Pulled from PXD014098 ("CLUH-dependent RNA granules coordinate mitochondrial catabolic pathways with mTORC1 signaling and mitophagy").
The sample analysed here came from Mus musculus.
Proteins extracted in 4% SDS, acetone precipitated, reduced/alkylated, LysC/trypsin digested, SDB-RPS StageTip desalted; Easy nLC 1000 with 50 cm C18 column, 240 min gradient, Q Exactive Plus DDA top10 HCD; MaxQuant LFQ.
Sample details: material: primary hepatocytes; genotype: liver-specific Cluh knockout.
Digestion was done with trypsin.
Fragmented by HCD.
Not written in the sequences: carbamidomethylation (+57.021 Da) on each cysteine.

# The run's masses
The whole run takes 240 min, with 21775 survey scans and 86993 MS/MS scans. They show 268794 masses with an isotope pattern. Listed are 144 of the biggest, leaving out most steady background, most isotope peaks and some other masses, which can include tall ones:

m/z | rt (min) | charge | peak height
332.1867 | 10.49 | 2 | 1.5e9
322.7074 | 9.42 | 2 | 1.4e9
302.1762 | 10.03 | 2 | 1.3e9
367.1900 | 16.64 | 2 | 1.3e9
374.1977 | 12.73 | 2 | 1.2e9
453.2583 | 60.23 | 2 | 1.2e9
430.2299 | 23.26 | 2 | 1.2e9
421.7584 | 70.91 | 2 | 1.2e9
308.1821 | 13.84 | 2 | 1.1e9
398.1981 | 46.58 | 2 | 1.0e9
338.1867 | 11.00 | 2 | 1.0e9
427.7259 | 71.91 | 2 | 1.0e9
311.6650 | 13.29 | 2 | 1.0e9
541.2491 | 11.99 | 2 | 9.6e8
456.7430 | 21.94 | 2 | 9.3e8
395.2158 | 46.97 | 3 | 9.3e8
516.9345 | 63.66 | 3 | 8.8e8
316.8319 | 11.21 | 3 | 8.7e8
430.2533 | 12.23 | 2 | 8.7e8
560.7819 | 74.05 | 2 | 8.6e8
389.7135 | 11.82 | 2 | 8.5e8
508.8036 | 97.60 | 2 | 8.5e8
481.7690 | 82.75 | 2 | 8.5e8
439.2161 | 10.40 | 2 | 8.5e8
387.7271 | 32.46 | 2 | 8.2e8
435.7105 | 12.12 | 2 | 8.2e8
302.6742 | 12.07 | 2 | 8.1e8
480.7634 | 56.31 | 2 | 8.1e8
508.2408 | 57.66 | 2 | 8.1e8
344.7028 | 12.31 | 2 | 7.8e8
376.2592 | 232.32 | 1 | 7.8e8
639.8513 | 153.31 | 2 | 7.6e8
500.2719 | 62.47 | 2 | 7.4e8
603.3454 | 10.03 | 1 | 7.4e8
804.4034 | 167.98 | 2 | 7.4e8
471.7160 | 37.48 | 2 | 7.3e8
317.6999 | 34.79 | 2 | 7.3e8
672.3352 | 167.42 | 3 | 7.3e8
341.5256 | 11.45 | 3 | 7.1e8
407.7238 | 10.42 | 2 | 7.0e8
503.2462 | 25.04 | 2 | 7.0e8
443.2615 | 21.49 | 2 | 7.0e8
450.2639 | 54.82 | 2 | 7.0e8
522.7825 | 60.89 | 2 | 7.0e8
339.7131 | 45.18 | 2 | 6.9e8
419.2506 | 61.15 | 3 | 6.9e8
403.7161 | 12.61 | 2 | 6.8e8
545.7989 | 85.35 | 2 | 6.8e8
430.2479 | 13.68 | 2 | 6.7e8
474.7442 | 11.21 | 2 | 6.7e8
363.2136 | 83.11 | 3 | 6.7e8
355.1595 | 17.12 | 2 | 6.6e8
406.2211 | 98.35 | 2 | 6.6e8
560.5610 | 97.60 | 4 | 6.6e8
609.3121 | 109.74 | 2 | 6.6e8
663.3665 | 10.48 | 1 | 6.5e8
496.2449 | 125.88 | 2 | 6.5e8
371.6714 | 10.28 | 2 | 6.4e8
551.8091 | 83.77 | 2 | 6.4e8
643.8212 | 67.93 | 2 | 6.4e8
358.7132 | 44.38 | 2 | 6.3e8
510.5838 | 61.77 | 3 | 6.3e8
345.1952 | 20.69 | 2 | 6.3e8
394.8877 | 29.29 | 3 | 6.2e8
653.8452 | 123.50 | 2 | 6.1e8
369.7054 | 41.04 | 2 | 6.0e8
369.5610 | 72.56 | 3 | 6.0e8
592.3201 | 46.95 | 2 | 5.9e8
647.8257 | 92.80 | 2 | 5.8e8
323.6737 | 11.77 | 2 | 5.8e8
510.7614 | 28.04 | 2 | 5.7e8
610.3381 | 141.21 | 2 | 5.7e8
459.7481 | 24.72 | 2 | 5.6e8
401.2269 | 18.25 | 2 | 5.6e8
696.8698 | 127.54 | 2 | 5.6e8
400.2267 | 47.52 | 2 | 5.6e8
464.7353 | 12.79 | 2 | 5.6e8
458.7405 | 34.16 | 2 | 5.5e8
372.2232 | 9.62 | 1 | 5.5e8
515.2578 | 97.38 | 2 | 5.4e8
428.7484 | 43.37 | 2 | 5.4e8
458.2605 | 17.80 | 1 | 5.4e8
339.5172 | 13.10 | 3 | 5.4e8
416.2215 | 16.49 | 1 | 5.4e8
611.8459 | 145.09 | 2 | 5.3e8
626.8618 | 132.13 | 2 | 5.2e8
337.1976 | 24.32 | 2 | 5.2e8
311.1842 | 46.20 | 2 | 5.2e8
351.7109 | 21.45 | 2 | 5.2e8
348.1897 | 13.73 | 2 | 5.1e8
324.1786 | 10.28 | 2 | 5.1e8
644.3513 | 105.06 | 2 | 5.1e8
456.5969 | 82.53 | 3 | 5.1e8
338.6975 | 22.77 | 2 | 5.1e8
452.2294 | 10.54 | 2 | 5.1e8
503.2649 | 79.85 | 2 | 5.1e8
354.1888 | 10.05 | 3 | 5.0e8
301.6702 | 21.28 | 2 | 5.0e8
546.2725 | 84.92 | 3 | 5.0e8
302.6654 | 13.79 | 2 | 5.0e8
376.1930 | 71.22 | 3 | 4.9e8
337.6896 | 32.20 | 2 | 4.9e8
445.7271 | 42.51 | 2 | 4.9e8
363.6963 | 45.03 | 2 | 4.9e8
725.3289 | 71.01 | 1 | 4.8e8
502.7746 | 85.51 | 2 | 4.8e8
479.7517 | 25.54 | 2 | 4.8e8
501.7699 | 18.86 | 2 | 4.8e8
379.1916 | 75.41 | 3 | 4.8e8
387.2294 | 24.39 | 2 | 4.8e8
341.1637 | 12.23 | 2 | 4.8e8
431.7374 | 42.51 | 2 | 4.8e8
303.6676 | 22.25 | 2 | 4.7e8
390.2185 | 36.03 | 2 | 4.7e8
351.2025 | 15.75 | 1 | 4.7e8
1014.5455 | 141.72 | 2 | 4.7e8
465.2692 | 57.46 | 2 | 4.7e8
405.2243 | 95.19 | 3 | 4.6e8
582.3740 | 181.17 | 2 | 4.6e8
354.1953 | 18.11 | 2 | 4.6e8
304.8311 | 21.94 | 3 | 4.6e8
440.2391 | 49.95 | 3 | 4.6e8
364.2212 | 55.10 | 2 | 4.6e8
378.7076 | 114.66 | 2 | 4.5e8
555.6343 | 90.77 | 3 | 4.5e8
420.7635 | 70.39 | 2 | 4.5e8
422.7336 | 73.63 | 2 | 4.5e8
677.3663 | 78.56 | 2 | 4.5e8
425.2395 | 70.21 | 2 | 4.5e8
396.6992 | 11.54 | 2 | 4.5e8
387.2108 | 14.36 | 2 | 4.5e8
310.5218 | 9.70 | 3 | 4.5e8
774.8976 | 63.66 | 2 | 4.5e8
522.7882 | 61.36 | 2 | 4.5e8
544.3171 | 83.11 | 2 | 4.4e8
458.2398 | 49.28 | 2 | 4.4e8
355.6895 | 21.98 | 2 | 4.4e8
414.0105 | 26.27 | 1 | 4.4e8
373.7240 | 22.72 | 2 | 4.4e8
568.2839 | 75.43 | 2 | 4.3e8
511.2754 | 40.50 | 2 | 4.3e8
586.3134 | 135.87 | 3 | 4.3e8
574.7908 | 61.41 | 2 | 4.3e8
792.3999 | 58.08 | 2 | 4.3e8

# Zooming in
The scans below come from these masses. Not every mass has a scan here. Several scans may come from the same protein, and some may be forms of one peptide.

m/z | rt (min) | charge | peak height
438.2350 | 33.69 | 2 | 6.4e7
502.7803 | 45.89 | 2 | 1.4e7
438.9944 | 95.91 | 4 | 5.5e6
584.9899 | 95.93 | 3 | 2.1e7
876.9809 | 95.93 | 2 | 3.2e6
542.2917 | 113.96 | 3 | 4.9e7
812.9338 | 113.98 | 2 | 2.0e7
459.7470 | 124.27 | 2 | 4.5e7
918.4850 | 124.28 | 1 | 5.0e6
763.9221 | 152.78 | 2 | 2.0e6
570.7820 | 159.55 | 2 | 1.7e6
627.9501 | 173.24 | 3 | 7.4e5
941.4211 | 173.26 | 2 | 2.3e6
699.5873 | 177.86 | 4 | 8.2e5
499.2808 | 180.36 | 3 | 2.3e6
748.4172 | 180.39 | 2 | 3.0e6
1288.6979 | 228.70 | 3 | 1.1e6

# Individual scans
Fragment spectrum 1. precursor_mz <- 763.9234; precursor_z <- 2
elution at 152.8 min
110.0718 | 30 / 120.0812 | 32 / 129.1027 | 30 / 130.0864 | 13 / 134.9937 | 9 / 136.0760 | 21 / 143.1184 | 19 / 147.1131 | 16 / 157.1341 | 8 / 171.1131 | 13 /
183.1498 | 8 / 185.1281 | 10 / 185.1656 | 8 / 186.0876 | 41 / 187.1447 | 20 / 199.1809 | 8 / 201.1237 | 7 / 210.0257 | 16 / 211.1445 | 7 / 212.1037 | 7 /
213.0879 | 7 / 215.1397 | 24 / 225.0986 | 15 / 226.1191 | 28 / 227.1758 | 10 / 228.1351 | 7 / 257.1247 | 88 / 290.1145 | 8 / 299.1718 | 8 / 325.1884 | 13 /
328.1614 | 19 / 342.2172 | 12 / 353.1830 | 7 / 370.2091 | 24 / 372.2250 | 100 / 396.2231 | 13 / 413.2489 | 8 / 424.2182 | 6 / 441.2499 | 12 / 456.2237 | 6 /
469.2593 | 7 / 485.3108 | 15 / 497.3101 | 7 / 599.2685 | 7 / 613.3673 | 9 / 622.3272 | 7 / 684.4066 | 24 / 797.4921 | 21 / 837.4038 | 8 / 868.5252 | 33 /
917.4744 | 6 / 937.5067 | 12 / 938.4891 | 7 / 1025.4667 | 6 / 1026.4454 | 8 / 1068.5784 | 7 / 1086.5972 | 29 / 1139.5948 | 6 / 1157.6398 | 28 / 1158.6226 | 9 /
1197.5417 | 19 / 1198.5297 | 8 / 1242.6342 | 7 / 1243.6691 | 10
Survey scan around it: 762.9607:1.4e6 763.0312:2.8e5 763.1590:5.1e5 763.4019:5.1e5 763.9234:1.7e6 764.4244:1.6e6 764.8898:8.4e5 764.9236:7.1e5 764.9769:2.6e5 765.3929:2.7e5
Peptide candidates:
* ANAIAW(+31.99)ALAQIPQK: 0.90
Peaks accounted for: 129.1027 y1-H2O | 130.0864 y1-NH3 | 147.1131 y1 | 157.1341 internal AI-CO | 183.1498 internal IP-CO | 185.1281 internal AI | 186.0876 b2 | 211.1445 internal IP | 226.1191 internal PQ | 257.1247 b3 | 290.1145 internal AW(+31.99) | 299.1718 internal NAI | 342.2172 a4 | 353.1830 b4-NH3 | 370.2091 b4 | 372.2250 y3 | 413.2489 a5 | 424.2182 b5-NH3 | 441.2499 b5 | 485.3108 y4 | 613.3673 y5 | 684.4066 y6 | 797.4921 y7 | 868.5252 y8 | 1086.5972 y9 | 1157.6398 y10

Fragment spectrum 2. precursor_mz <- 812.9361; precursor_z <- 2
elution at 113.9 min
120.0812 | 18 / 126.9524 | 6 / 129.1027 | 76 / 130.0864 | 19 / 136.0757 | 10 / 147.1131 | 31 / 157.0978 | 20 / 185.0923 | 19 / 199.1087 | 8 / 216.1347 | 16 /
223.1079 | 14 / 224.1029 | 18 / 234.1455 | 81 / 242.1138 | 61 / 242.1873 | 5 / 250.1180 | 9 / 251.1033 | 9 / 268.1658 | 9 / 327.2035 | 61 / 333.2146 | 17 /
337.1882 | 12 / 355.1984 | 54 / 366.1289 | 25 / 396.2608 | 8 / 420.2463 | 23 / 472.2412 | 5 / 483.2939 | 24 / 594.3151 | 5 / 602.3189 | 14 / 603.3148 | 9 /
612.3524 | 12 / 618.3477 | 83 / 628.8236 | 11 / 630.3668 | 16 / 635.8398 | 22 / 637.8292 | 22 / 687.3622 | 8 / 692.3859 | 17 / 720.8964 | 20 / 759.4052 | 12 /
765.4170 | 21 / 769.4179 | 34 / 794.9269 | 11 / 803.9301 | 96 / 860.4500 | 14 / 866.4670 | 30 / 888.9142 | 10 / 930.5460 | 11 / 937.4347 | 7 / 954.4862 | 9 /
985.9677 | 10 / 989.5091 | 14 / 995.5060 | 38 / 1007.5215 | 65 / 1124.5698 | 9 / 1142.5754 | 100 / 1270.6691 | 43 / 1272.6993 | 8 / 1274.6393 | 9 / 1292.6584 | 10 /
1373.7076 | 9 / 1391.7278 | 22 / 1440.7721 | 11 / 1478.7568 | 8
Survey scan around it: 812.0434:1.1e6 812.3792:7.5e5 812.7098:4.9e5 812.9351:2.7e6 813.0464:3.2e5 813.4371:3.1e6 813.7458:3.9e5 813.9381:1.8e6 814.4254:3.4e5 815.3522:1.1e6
Peptide candidates:
* SPGLKFETFPTSVSK: 0.99
Peaks accounted for: 120.0812 imm. F | 129.1027 y1-H2O | 130.0864 y1-NH3 | 147.1131 y1 | 157.0978 a2 | 185.0923 b2 | 199.1087 internal PT | 216.1347 y2-H2O | 224.1029 b3-H2O | 234.1455 y2 | 242.1138 b3 | 242.1873 internal LK | 268.1658 internal PGL | 327.2035 a4 | 333.2146 y3 | 337.1882 b4-H2O | 355.1984 b4 | 396.2608 internal PGLK | 420.2463 y4 | 472.2412 internal PTSVS | 483.2939 b5 | 594.3151 b11-H2O++ | 603.3148 b11++ | 612.3524 b6-H2O | 618.3477 y6 | 630.3668 b6 | 635.8398 y11++ | 637.8292 b12-H2O++ | 687.3622 b13-H2O++ | 692.3859 y12++ | 720.8964 y13++ | 759.4052 b7 | 765.4170 y7 | 769.4179 y14++ | 803.9301 parent-H2O++ | 860.4500 b8 | 866.4670 y8 | 989.5091 b9-H2O | 995.5060 y9 | 1007.5215 b9 | 1124.5698 y10-H2O | 1142.5754 y10 | 1270.6691 y11 | 1274.6393 b12-H2O | 1292.6584 b12 | 1373.7076 b13-H2O | 1391.7278 b13 | 1440.7721 y13 | 1478.7568 b14

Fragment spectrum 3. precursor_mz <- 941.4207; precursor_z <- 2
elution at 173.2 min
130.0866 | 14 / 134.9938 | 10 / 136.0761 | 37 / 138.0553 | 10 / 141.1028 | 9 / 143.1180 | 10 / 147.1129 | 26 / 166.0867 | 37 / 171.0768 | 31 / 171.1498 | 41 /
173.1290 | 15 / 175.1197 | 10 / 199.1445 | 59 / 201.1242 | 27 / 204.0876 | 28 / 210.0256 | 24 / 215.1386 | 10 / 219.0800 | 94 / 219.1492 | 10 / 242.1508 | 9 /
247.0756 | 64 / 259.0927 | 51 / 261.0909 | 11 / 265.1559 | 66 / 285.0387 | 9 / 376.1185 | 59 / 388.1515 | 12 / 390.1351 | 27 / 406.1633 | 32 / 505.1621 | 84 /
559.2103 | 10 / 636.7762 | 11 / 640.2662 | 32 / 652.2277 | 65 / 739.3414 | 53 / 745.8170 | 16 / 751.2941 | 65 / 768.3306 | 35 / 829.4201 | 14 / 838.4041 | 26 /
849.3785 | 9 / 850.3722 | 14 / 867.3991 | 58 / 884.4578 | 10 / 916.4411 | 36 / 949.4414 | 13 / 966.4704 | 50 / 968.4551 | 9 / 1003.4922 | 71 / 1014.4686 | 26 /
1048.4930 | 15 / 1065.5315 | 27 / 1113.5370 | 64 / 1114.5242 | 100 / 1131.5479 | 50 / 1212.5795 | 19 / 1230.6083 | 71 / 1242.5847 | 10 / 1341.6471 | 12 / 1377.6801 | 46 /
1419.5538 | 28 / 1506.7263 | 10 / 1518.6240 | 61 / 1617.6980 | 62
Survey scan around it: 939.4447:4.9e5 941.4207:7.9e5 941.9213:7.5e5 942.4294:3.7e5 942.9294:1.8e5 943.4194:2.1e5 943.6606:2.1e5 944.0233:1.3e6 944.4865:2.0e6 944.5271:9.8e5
Peptide candidates:
* DMEEFVQSSGDHGVVVF: 0.99
Peaks accounted for: 166.0867 y1 | 171.1498 internal VV-CO | 199.1445 internal VV | 219.0800 a2 | 247.0756 b2 | 259.0927 internal EE | 261.0909 internal ME | 265.1559 y2 | 376.1185 b3 | 388.1515 internal EEF-H2O | 390.1351 internal MEE | 406.1633 internal EEF | 505.1621 b4 | 652.2277 b5 | 751.2941 b6 | 829.4201 y8 | 850.3722 b16-NH3++ | 1003.4922 y10 | 1113.5370 y11-H2O | 1114.5242 y11-NH3 | 1131.5479 y11 | 1230.6083 y12 | 1377.6801 y13 | 1419.5538 b13 | 1506.7263 y14 | 1518.6240 b14 | 1617.6980 b15

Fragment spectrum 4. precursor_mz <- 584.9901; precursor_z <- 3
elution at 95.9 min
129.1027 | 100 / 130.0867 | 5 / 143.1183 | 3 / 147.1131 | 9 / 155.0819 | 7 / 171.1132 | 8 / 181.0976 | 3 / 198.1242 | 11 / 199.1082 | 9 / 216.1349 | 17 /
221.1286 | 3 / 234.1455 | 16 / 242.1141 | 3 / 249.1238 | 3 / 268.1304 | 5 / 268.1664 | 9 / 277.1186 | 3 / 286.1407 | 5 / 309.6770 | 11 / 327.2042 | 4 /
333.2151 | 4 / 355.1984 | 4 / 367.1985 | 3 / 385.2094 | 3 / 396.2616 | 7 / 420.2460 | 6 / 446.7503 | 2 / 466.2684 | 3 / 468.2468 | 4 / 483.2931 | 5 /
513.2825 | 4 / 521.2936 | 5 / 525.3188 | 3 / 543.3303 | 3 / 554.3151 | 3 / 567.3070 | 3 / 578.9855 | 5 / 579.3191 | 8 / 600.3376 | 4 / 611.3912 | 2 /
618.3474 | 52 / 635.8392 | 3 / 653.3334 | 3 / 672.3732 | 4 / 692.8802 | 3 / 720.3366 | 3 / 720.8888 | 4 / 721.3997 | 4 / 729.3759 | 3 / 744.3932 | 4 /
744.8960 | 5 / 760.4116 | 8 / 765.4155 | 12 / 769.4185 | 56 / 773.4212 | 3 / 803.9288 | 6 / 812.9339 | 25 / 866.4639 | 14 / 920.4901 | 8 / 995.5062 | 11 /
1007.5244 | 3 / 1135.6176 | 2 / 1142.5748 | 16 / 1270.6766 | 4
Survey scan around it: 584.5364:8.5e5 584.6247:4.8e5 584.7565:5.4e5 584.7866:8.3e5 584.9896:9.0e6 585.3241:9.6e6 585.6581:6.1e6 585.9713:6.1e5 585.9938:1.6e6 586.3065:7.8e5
Compared with scan 2, this peptide measures about 128.09 Da heavier. Recurring here: scan 2's y7, y8, y9, y10, y11, y11++, y13++ and y14++. Moved by the same mass: scan 2's b4 to 483.2931 (b5 here), b5 to 611.3912 (b6 here), b9 to 1135.6176 (b10 here).
Peptide candidates:
* KSPGLKFETFPTSVSK: 0.99
Peaks accounted for: 129.1027 y1-H2O | 130.0867 y1-NH3 | 143.1183 internal GL-CO | 147.1131 y1 | 155.0819 internal PG | 171.1132 internal GL | 198.1242 b2-H2O | 199.1082 b2-NH3 | 216.1349 b2 | 221.1286 internal TF-CO | 234.1455 y2 | 242.1141 internal SPG | 249.1238 internal TF | 268.1304 internal PTS-H2O | 268.1664 internal PGL | 277.1186 internal FE | 286.1407 internal PTS | 309.6770 y6++ | 333.2151 y3 | 355.1984 internal SPGL | 385.2094 internal PTSV | 396.2616 internal PGLK | 420.2460 y4 | 466.2684 b5-NH3 | 483.2931 b5 | 513.2825 y14+++ | 521.2936 y5 | 543.3303 internal PGLKF | 578.9855 parent-H2O+++ | 579.3191 parent-NH3+++ | 600.3376 y6-H2O | 611.3912 b6 | 618.3474 y6 | 635.8392 y11++ | 672.3732 internal PGLKFE | 720.8888 y13++ | 760.4116 b14++ | 765.4155 y7 | 769.4185 y14++ | 803.9288 b15++ | 812.9339 y15++ | 866.4639 y8 | 995.5062 y9 | 1135.6176 b10 | 1142.5748 y10 | 1270.6766 y11

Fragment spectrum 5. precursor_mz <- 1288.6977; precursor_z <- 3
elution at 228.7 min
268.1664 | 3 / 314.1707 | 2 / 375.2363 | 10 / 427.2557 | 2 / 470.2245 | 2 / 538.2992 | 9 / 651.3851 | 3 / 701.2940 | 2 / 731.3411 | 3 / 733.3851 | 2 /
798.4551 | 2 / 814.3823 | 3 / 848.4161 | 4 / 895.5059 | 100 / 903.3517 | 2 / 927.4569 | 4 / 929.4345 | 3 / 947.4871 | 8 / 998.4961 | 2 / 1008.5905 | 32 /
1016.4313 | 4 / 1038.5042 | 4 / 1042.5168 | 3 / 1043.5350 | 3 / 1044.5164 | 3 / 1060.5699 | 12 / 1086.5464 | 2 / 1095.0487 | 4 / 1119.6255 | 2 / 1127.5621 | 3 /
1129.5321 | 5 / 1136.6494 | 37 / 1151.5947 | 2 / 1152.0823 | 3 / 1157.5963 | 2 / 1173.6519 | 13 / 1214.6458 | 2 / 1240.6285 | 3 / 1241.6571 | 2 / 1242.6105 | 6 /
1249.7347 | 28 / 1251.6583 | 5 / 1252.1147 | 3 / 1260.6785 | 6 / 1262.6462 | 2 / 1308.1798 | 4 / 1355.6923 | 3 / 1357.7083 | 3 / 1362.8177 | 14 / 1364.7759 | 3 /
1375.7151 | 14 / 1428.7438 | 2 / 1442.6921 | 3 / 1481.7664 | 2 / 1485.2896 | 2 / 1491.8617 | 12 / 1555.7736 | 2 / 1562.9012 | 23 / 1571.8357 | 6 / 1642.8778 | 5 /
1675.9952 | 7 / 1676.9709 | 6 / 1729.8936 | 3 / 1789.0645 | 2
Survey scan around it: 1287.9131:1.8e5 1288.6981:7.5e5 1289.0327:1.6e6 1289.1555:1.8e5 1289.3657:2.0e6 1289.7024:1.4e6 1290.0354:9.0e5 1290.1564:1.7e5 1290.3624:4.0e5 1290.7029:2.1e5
Peptide candidates:
* LQESKFDVLLSDPVASCGELIAELLQIPFLYSIR: 0.90
Peaks accounted for: 268.1664 internal PVA | 314.1707 internal IAE | 375.2363 y3 | 427.2557 internal ELIA | 538.2992 y4 | 651.3851 y5 | 733.3851 b6 | 798.4551 y6 | 848.4161 b7 | 895.5059 y7 | 947.4871 b8 | 1008.5905 y8 | 1038.5042 b19++ | 1043.5350 b9-NH3 | 1060.5699 b9 | 1095.0487 b20++ | 1119.6255 y9-NH3 | 1136.6494 y9 | 1151.5947 b21++ | 1173.6519 b10 | 1249.7347 y10 | 1260.6785 b11 | 1308.1798 b24++ | 1357.7083 b12-H2O | 1362.8177 y11 | 1375.7151 b12 | 1428.7438 b26++ | 1485.2896 b27++ | 1491.8617 y12 | 1562.9012 y13 | 1571.8357 b14 | 1642.8778 b15 | 1675.9952 y14 | 1729.8936 b16 | 1789.0645 y15

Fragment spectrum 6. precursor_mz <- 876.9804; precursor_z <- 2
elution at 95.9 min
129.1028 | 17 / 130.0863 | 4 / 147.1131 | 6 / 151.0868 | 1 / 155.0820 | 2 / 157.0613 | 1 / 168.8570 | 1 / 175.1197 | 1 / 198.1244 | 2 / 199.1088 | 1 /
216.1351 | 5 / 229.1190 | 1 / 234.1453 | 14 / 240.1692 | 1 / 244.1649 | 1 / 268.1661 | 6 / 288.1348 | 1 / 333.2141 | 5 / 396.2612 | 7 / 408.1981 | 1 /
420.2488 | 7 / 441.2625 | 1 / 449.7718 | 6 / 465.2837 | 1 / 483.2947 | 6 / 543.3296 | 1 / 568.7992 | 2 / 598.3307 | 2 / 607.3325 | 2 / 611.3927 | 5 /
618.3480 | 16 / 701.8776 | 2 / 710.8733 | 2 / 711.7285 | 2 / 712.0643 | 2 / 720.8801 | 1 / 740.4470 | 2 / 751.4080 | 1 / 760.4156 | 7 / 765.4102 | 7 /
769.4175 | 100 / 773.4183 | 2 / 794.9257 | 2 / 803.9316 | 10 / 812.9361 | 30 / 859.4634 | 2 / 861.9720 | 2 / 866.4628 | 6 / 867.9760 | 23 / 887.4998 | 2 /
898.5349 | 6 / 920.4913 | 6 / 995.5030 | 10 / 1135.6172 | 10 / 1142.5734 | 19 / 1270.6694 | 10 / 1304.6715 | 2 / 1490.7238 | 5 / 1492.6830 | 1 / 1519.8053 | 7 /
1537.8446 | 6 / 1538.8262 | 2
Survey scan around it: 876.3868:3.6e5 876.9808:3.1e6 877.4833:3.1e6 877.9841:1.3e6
Same neutral mass as scan 4, at another charge and at about the same time. Shared peaks include that scan's y6, y7, y8, y9, y10, y11, y14++ and y15++.
Peptide candidates:
* KSPGLKFETFPTSVSK: 0.99
Peaks accounted for: 129.1028 y1-H2O | 130.0863 y1-NH3 | 147.1131 y1 | 155.0820 internal PG | 198.1244 b2-H2O | 199.1088 b2-NH3 | 216.1351 b2 | 234.1453 y2 | 268.1661 internal PGL | 333.2141 y3 | 396.2612 internal PGLK | 420.2488 y4 | 465.2837 b5-H2O | 483.2947 b5 | 543.3296 internal PGLKF | 611.3927 b6 | 618.3480 y6 | 701.8776 b13-H2O++ | 710.8733 b13++ | 740.4470 b7-H2O | 751.4080 b14-H2O++ | 760.4156 b14++ | 765.4102 y7 | 769.4175 y14++ | 794.9257 b15-H2O++ | 803.9316 b15++ | 812.9361 y15++ | 866.4628 y8 | 867.9760 parent-H2O++ | 887.4998 b8 | 995.5030 y9 | 1135.6172 b10 | 1142.5734 y10 | 1270.6694 y11 | 1519.8053 b14 | 1537.8446 y14

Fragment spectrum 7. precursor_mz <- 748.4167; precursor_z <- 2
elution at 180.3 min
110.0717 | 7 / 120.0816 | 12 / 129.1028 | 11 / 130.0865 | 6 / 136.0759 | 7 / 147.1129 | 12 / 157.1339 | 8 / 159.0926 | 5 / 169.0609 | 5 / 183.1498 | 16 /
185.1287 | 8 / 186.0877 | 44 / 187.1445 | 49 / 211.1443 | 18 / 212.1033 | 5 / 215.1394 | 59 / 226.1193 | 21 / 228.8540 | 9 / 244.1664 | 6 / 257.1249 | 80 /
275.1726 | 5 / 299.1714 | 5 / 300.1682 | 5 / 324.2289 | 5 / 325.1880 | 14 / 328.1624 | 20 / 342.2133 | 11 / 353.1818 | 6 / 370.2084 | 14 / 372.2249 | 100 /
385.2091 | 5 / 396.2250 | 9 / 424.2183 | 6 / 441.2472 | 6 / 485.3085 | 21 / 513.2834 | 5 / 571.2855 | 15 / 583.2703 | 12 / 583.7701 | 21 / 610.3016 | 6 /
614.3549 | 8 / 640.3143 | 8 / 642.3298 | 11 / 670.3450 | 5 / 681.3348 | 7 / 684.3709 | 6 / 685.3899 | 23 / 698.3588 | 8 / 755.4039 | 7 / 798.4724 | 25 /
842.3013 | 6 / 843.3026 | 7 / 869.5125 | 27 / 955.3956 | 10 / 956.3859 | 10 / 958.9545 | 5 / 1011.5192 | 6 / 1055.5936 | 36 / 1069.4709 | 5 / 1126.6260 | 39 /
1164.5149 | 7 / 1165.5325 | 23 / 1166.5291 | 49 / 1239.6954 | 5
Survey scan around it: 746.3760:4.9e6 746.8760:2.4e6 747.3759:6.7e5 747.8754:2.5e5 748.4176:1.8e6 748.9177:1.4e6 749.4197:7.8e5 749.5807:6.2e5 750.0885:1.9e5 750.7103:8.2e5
Against scan 1, the neutral mass is about 31.01 Da lighter. Recurring here: scan 1's b2, b3, b4, b5, y1, y3 and y4. Moved by the same mass: scan 1's y9 to 1055.5936, y10 to 1126.6260.
Peptide candidates:
* ANAIAWALAQ(+0.98)IPQK: 0.99
Peaks accounted for: 129.1028 y1-H2O | 130.0865 y1-NH3 | 147.1129 y1 | 157.1339 internal AI-CO | 159.0926 imm. W | 169.0609 b2-NH3 | 183.1498 internal IP-CO | 185.1287 internal AI | 186.0877 b2 | 211.1443 internal IP | 226.1193 internal PQ | 257.1249 b3 | 275.1726 y2 | 299.1714 internal NAI | 342.2133 a4 | 353.1818 b4-NH3 | 370.2084 b4 | 372.2249 y3 | 385.2091 internal ALAQ(+0.98) | 424.2183 b5-NH3 | 441.2472 b5 | 485.3085 y4 | 610.3016 b6-NH3 | 614.3549 y5 | 681.3348 b7-NH3 | 685.3899 y6 | 698.3588 b7 | 798.4724 y7 | 869.5125 y8 | 1011.5192 b10 | 1055.5936 y9 | 1126.6260 y10

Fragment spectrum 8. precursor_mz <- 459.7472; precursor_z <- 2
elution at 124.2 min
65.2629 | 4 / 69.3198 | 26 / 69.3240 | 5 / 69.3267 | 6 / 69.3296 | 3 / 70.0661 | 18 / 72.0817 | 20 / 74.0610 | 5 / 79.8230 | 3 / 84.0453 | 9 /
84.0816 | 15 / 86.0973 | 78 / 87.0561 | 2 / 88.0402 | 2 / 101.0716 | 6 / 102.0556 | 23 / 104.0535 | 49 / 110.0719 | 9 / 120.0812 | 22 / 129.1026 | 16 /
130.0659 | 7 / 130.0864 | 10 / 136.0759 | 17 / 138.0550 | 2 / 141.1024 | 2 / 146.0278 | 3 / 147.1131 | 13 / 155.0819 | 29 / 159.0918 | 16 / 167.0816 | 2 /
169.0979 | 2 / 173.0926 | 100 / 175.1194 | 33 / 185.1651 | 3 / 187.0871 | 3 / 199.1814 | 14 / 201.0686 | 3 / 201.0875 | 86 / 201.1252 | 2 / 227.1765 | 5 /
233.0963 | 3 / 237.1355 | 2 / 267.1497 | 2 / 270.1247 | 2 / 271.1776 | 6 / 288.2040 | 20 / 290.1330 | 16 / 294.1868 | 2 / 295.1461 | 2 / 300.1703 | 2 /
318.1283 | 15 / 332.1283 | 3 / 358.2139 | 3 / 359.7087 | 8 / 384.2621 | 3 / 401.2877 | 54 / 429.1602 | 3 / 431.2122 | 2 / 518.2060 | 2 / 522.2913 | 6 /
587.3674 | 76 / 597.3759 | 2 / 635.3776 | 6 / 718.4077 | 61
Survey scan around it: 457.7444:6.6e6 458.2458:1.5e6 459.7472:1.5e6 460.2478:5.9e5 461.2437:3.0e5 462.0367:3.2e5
Peptide candidates:
* AEMWLIR: 0.99
Peaks accounted for: 84.0453 imm. E-H2O | 86.0973 imm. L/I | 102.0556 imm. E | 104.0535 imm. M | 159.0918 imm. W | 173.0926 a2 | 175.1194 y1 | 199.1814 internal LI-CO | 201.0875 b2 | 227.1765 internal LI | 271.1776 y2-NH3 | 288.2040 y2 | 290.1330 internal MW-CO | 294.1868 y4++ | 300.1703 internal WL | 318.1283 internal MW | 332.1283 b3 | 359.7087 y5++ | 384.2621 y3-NH3 | 401.2877 y3 | 431.2122 internal MWL | 518.2060 b4 | 587.3674 y4 | 718.4077 y5

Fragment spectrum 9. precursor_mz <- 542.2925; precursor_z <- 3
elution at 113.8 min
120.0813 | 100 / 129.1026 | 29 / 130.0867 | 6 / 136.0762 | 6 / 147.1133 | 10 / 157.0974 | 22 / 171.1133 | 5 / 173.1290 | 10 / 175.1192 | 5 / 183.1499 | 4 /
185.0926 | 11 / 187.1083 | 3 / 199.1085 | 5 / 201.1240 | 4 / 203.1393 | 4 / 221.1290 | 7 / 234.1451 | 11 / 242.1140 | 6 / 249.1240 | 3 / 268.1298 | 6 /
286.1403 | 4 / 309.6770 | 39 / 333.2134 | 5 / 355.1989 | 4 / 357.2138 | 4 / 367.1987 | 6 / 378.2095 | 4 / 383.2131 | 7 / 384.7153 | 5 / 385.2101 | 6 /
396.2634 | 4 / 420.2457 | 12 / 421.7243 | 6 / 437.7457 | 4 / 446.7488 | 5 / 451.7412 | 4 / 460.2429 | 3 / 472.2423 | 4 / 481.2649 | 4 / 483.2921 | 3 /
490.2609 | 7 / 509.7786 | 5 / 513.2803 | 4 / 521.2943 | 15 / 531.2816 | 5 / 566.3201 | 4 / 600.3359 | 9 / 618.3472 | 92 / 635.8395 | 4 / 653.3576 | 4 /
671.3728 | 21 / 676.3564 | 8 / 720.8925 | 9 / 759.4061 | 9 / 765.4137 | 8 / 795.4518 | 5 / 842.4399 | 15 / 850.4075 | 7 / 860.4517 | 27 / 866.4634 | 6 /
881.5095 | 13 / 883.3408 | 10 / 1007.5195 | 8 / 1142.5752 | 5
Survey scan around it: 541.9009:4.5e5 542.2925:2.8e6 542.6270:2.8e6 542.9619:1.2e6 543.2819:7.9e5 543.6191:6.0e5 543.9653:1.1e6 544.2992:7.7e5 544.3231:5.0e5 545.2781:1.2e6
Same neutral mass as scan 2, in a different charge state and at about the same time. Shared peaks include scan 2's y3, y4, y6, y7, y8, y10, y11++ and y13++.
Peptide candidates:
* SPGLKFETFPTSVSK: 0.99
Peaks accounted for: 120.0813 imm. F | 129.1026 y1-H2O | 130.0867 y1-NH3 | 147.1133 y1 | 157.0974 a2 | 171.1133 internal GL | 185.0926 b2 | 187.1083 internal SV | 199.1085 internal PT | 221.1290 internal TF-CO | 234.1451 y2 | 242.1140 b3 | 249.1240 internal TF | 268.1298 internal PTS-H2O | 286.1403 internal PTS | 309.6770 y6++ | 333.2134 y3 | 355.1989 b4 | 383.2131 y7++ | 385.2101 internal PTSV | 396.2634 internal PGLK | 420.2457 y4 | 421.7243 b8-H2O++ | 472.2423 internal PTSVS | 483.2921 b5 | 513.2803 y14+++ | 521.2943 y5 | 600.3359 y6-H2O | 618.3472 y6 | 635.8395 y11++ | 720.8925 y13++ | 759.4061 b7 | 765.4137 y7 | 842.4399 b8-H2O | 860.4517 b8 | 866.4634 y8 | 1007.5195 b9 | 1142.5752 y10

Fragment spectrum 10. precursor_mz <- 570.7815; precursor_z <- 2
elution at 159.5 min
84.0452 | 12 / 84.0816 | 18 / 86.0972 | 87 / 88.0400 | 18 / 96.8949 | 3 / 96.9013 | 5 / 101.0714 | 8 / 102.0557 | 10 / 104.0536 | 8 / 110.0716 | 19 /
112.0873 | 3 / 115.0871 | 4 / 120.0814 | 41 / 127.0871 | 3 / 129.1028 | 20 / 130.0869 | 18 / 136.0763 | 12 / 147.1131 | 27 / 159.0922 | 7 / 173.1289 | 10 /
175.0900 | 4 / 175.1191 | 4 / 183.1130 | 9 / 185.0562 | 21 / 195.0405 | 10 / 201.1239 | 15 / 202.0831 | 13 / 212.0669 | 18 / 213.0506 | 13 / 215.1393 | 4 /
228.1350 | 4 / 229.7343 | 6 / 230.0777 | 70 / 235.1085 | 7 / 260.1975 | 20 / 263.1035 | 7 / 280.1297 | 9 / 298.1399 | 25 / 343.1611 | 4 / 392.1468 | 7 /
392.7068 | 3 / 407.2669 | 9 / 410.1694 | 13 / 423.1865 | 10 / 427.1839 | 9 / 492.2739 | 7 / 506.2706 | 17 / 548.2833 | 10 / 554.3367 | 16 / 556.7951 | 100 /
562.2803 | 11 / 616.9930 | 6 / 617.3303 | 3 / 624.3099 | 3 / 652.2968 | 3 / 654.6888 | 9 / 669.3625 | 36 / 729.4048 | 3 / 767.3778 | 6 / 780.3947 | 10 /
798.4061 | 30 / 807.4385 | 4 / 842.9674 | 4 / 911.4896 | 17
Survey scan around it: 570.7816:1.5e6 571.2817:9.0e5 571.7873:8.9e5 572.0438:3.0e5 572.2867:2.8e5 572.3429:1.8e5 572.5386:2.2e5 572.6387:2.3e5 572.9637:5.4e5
Peptide candidates:
* DNLEN(+0.98)FFIK: 0.99
Peaks accounted for: 84.0452 imm. E-H2O | 84.0816 imm. K-NH3 | 86.0972 imm. L/I | 88.0400 a1 | 102.0557 imm. E | 120.0814 imm. F | 129.1028 y1-H2O | 130.0869 y1-NH3 | 147.1131 y1 | 202.0831 a2 | 212.0669 b2-H2O | 213.0506 b2-NH3 | 228.1350 internal NL | 230.0777 b2 | 235.1085 internal N(+0.98)F-CO | 260.1975 y2 | 263.1035 internal N(+0.98)F | 343.1611 b3 | 392.1468 internal EN(+0.98)F | 407.2669 y3 | 410.1694 internal N(+0.98)FF | 554.3367 y4 | 669.3625 y5 | 780.3947 y6-H2O | 798.4061 y6 | 911.4896 y7

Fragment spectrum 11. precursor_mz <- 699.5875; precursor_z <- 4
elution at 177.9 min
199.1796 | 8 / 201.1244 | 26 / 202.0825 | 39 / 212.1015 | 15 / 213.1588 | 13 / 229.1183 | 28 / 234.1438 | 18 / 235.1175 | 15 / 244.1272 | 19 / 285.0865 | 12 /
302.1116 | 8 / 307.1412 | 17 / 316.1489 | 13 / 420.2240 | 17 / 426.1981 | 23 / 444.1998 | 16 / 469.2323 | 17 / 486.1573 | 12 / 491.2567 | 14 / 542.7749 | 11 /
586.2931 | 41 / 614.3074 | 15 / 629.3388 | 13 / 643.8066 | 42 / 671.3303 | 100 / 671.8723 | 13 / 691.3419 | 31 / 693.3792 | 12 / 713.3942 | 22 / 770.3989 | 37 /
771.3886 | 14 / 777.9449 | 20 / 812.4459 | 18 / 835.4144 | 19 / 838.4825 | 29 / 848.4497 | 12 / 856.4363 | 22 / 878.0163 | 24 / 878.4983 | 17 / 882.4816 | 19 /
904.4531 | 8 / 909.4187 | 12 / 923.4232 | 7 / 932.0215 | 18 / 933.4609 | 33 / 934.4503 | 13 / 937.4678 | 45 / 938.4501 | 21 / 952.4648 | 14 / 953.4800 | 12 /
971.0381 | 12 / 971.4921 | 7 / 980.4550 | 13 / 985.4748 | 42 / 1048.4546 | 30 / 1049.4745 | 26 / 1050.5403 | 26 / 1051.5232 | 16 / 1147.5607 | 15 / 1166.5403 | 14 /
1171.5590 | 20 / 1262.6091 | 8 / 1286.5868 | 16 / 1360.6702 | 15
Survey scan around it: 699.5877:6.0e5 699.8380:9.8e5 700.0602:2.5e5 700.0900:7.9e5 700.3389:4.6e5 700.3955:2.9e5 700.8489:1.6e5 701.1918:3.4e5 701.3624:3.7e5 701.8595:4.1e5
Peptide candidates:
* SNWDLEFPHPTLPNVDYVGGLHCK: 0.90
Peaks accounted for: 202.0825 b2 | 307.1412 y2 | 426.1981 internal PNVD | 444.1998 y3 | 486.1573 b4-NH3 | 491.2567 y13+++ | 614.3074 y5 | 671.3303 y6 | 770.3989 y7 | 835.4144 y15++ | 923.4232 b16-NH3++ | 933.4609 y8 | 952.4648 y17++ | 1147.5607 y10

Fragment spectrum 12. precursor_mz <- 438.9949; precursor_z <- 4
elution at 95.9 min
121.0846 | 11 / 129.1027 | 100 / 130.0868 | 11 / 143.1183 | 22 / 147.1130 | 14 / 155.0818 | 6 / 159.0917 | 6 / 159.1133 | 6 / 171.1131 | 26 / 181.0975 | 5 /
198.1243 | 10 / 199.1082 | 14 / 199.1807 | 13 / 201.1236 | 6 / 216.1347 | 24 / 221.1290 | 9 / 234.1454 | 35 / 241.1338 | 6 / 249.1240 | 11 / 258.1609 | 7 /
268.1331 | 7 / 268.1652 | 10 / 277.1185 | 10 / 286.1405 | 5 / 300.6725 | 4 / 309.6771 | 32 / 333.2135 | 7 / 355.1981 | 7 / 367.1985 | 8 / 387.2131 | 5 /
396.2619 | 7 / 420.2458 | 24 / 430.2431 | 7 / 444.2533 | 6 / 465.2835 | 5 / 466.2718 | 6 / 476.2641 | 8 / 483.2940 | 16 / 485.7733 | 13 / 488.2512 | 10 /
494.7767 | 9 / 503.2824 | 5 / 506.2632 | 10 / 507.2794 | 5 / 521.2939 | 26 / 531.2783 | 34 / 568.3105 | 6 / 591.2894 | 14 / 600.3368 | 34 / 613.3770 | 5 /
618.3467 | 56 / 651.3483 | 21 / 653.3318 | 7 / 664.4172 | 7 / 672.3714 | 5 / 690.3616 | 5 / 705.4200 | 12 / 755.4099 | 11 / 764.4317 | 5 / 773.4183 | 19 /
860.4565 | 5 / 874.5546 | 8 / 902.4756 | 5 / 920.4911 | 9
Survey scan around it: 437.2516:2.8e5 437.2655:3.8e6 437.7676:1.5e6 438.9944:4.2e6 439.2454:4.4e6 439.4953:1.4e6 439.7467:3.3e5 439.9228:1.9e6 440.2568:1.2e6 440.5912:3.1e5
Same neutral mass as scan 4, in a different charge state and at about the same time. Shared peaks include that scan's b5, y1, y2, y3, y4, y5, y6 and y6++.
Peptide candidates:
* KSPGLKFETFPTSVSK: 0.99
Peaks accounted for: 129.1027 y1-H2O | 130.0868 y1-NH3 | 143.1183 internal GL-CO | 147.1130 y1 | 155.0818 internal PG | 171.1131 internal GL | 198.1243 b2-H2O | 199.1082 b2-NH3 | 216.1347 b2 | 221.1290 internal TF-CO | 234.1454 y2 | 249.1240 internal TF | 268.1652 internal PGL | 277.1185 internal FE | 286.1405 internal PTS | 300.6725 y6-H2O++ | 309.6771 y6++ | 333.2135 y3 | 355.1981 internal SPGL | 396.2619 internal PGLK | 420.2458 y4 | 444.2533 b8++ | 465.2835 b5-H2O | 466.2718 b5-NH3 | 483.2940 b5 | 485.7733 b9-H2O++ | 494.7767 b9++ | 503.2824 y5-H2O | 506.2632 internal KFET | 507.2794 b14+++ | 521.2939 y5 | 568.3105 b10++ | 600.3368 y6-H2O | 618.3467 y6 | 672.3714 internal PGLKFE

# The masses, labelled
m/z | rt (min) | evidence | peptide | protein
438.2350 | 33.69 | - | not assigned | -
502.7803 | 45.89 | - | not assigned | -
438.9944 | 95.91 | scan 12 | KSPGLKFETFPTSVSK | Ugt2b17
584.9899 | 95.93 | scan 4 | KSPGLKFETFPTSVSK | Ugt2b17
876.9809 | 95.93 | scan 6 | KSPGLKFETFPTSVSK | Ugt2b17
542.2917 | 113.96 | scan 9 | SPGLKFETFPTSVSK | Ugt2b17
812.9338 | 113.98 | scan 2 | SPGLKFETFPTSVSK | Ugt2b17
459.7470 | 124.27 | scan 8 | AEMWLIR | Ugt2b17
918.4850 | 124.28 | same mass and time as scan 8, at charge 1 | AEMWLIR | Ugt2b17
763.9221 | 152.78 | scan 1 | ANAIAW(+31.99)ALAQIPQK | Ugt2b17
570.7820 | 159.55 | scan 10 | DNLEN(+0.98)FFIK | Ugt2b17
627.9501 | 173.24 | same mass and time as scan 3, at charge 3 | DMEEFVQSSGDHGVVVF | Ugt2b17
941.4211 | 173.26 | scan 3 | DMEEFVQSSGDHGVVVF | Ugt2b17
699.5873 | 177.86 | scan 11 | SNWDLEFPHPTLPNVDYVGGLHCK | Ugt2b17
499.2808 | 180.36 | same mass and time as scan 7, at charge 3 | ANAIAWALAQ(+0.98)IPQK | Ugt2b17
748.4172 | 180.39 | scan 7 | ANAIAWALAQ(+0.98)IPQK | Ugt2b17
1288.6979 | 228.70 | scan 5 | LQESKFDVLLSDPVASCGELIAELLQIPFLYSIR | Ugt2b17

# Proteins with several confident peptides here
- Scans 1, 2, 3, 4, 5, 6, 7, 8, 9, 10, 11 and 12: 8 peptides of UDP-glucuronosyltransferase 2B17 (Ugt2b17, P17717). These scans cover residues 68-92, 141-174, 254-284, 292-308 and 322-335 of its 530 residues.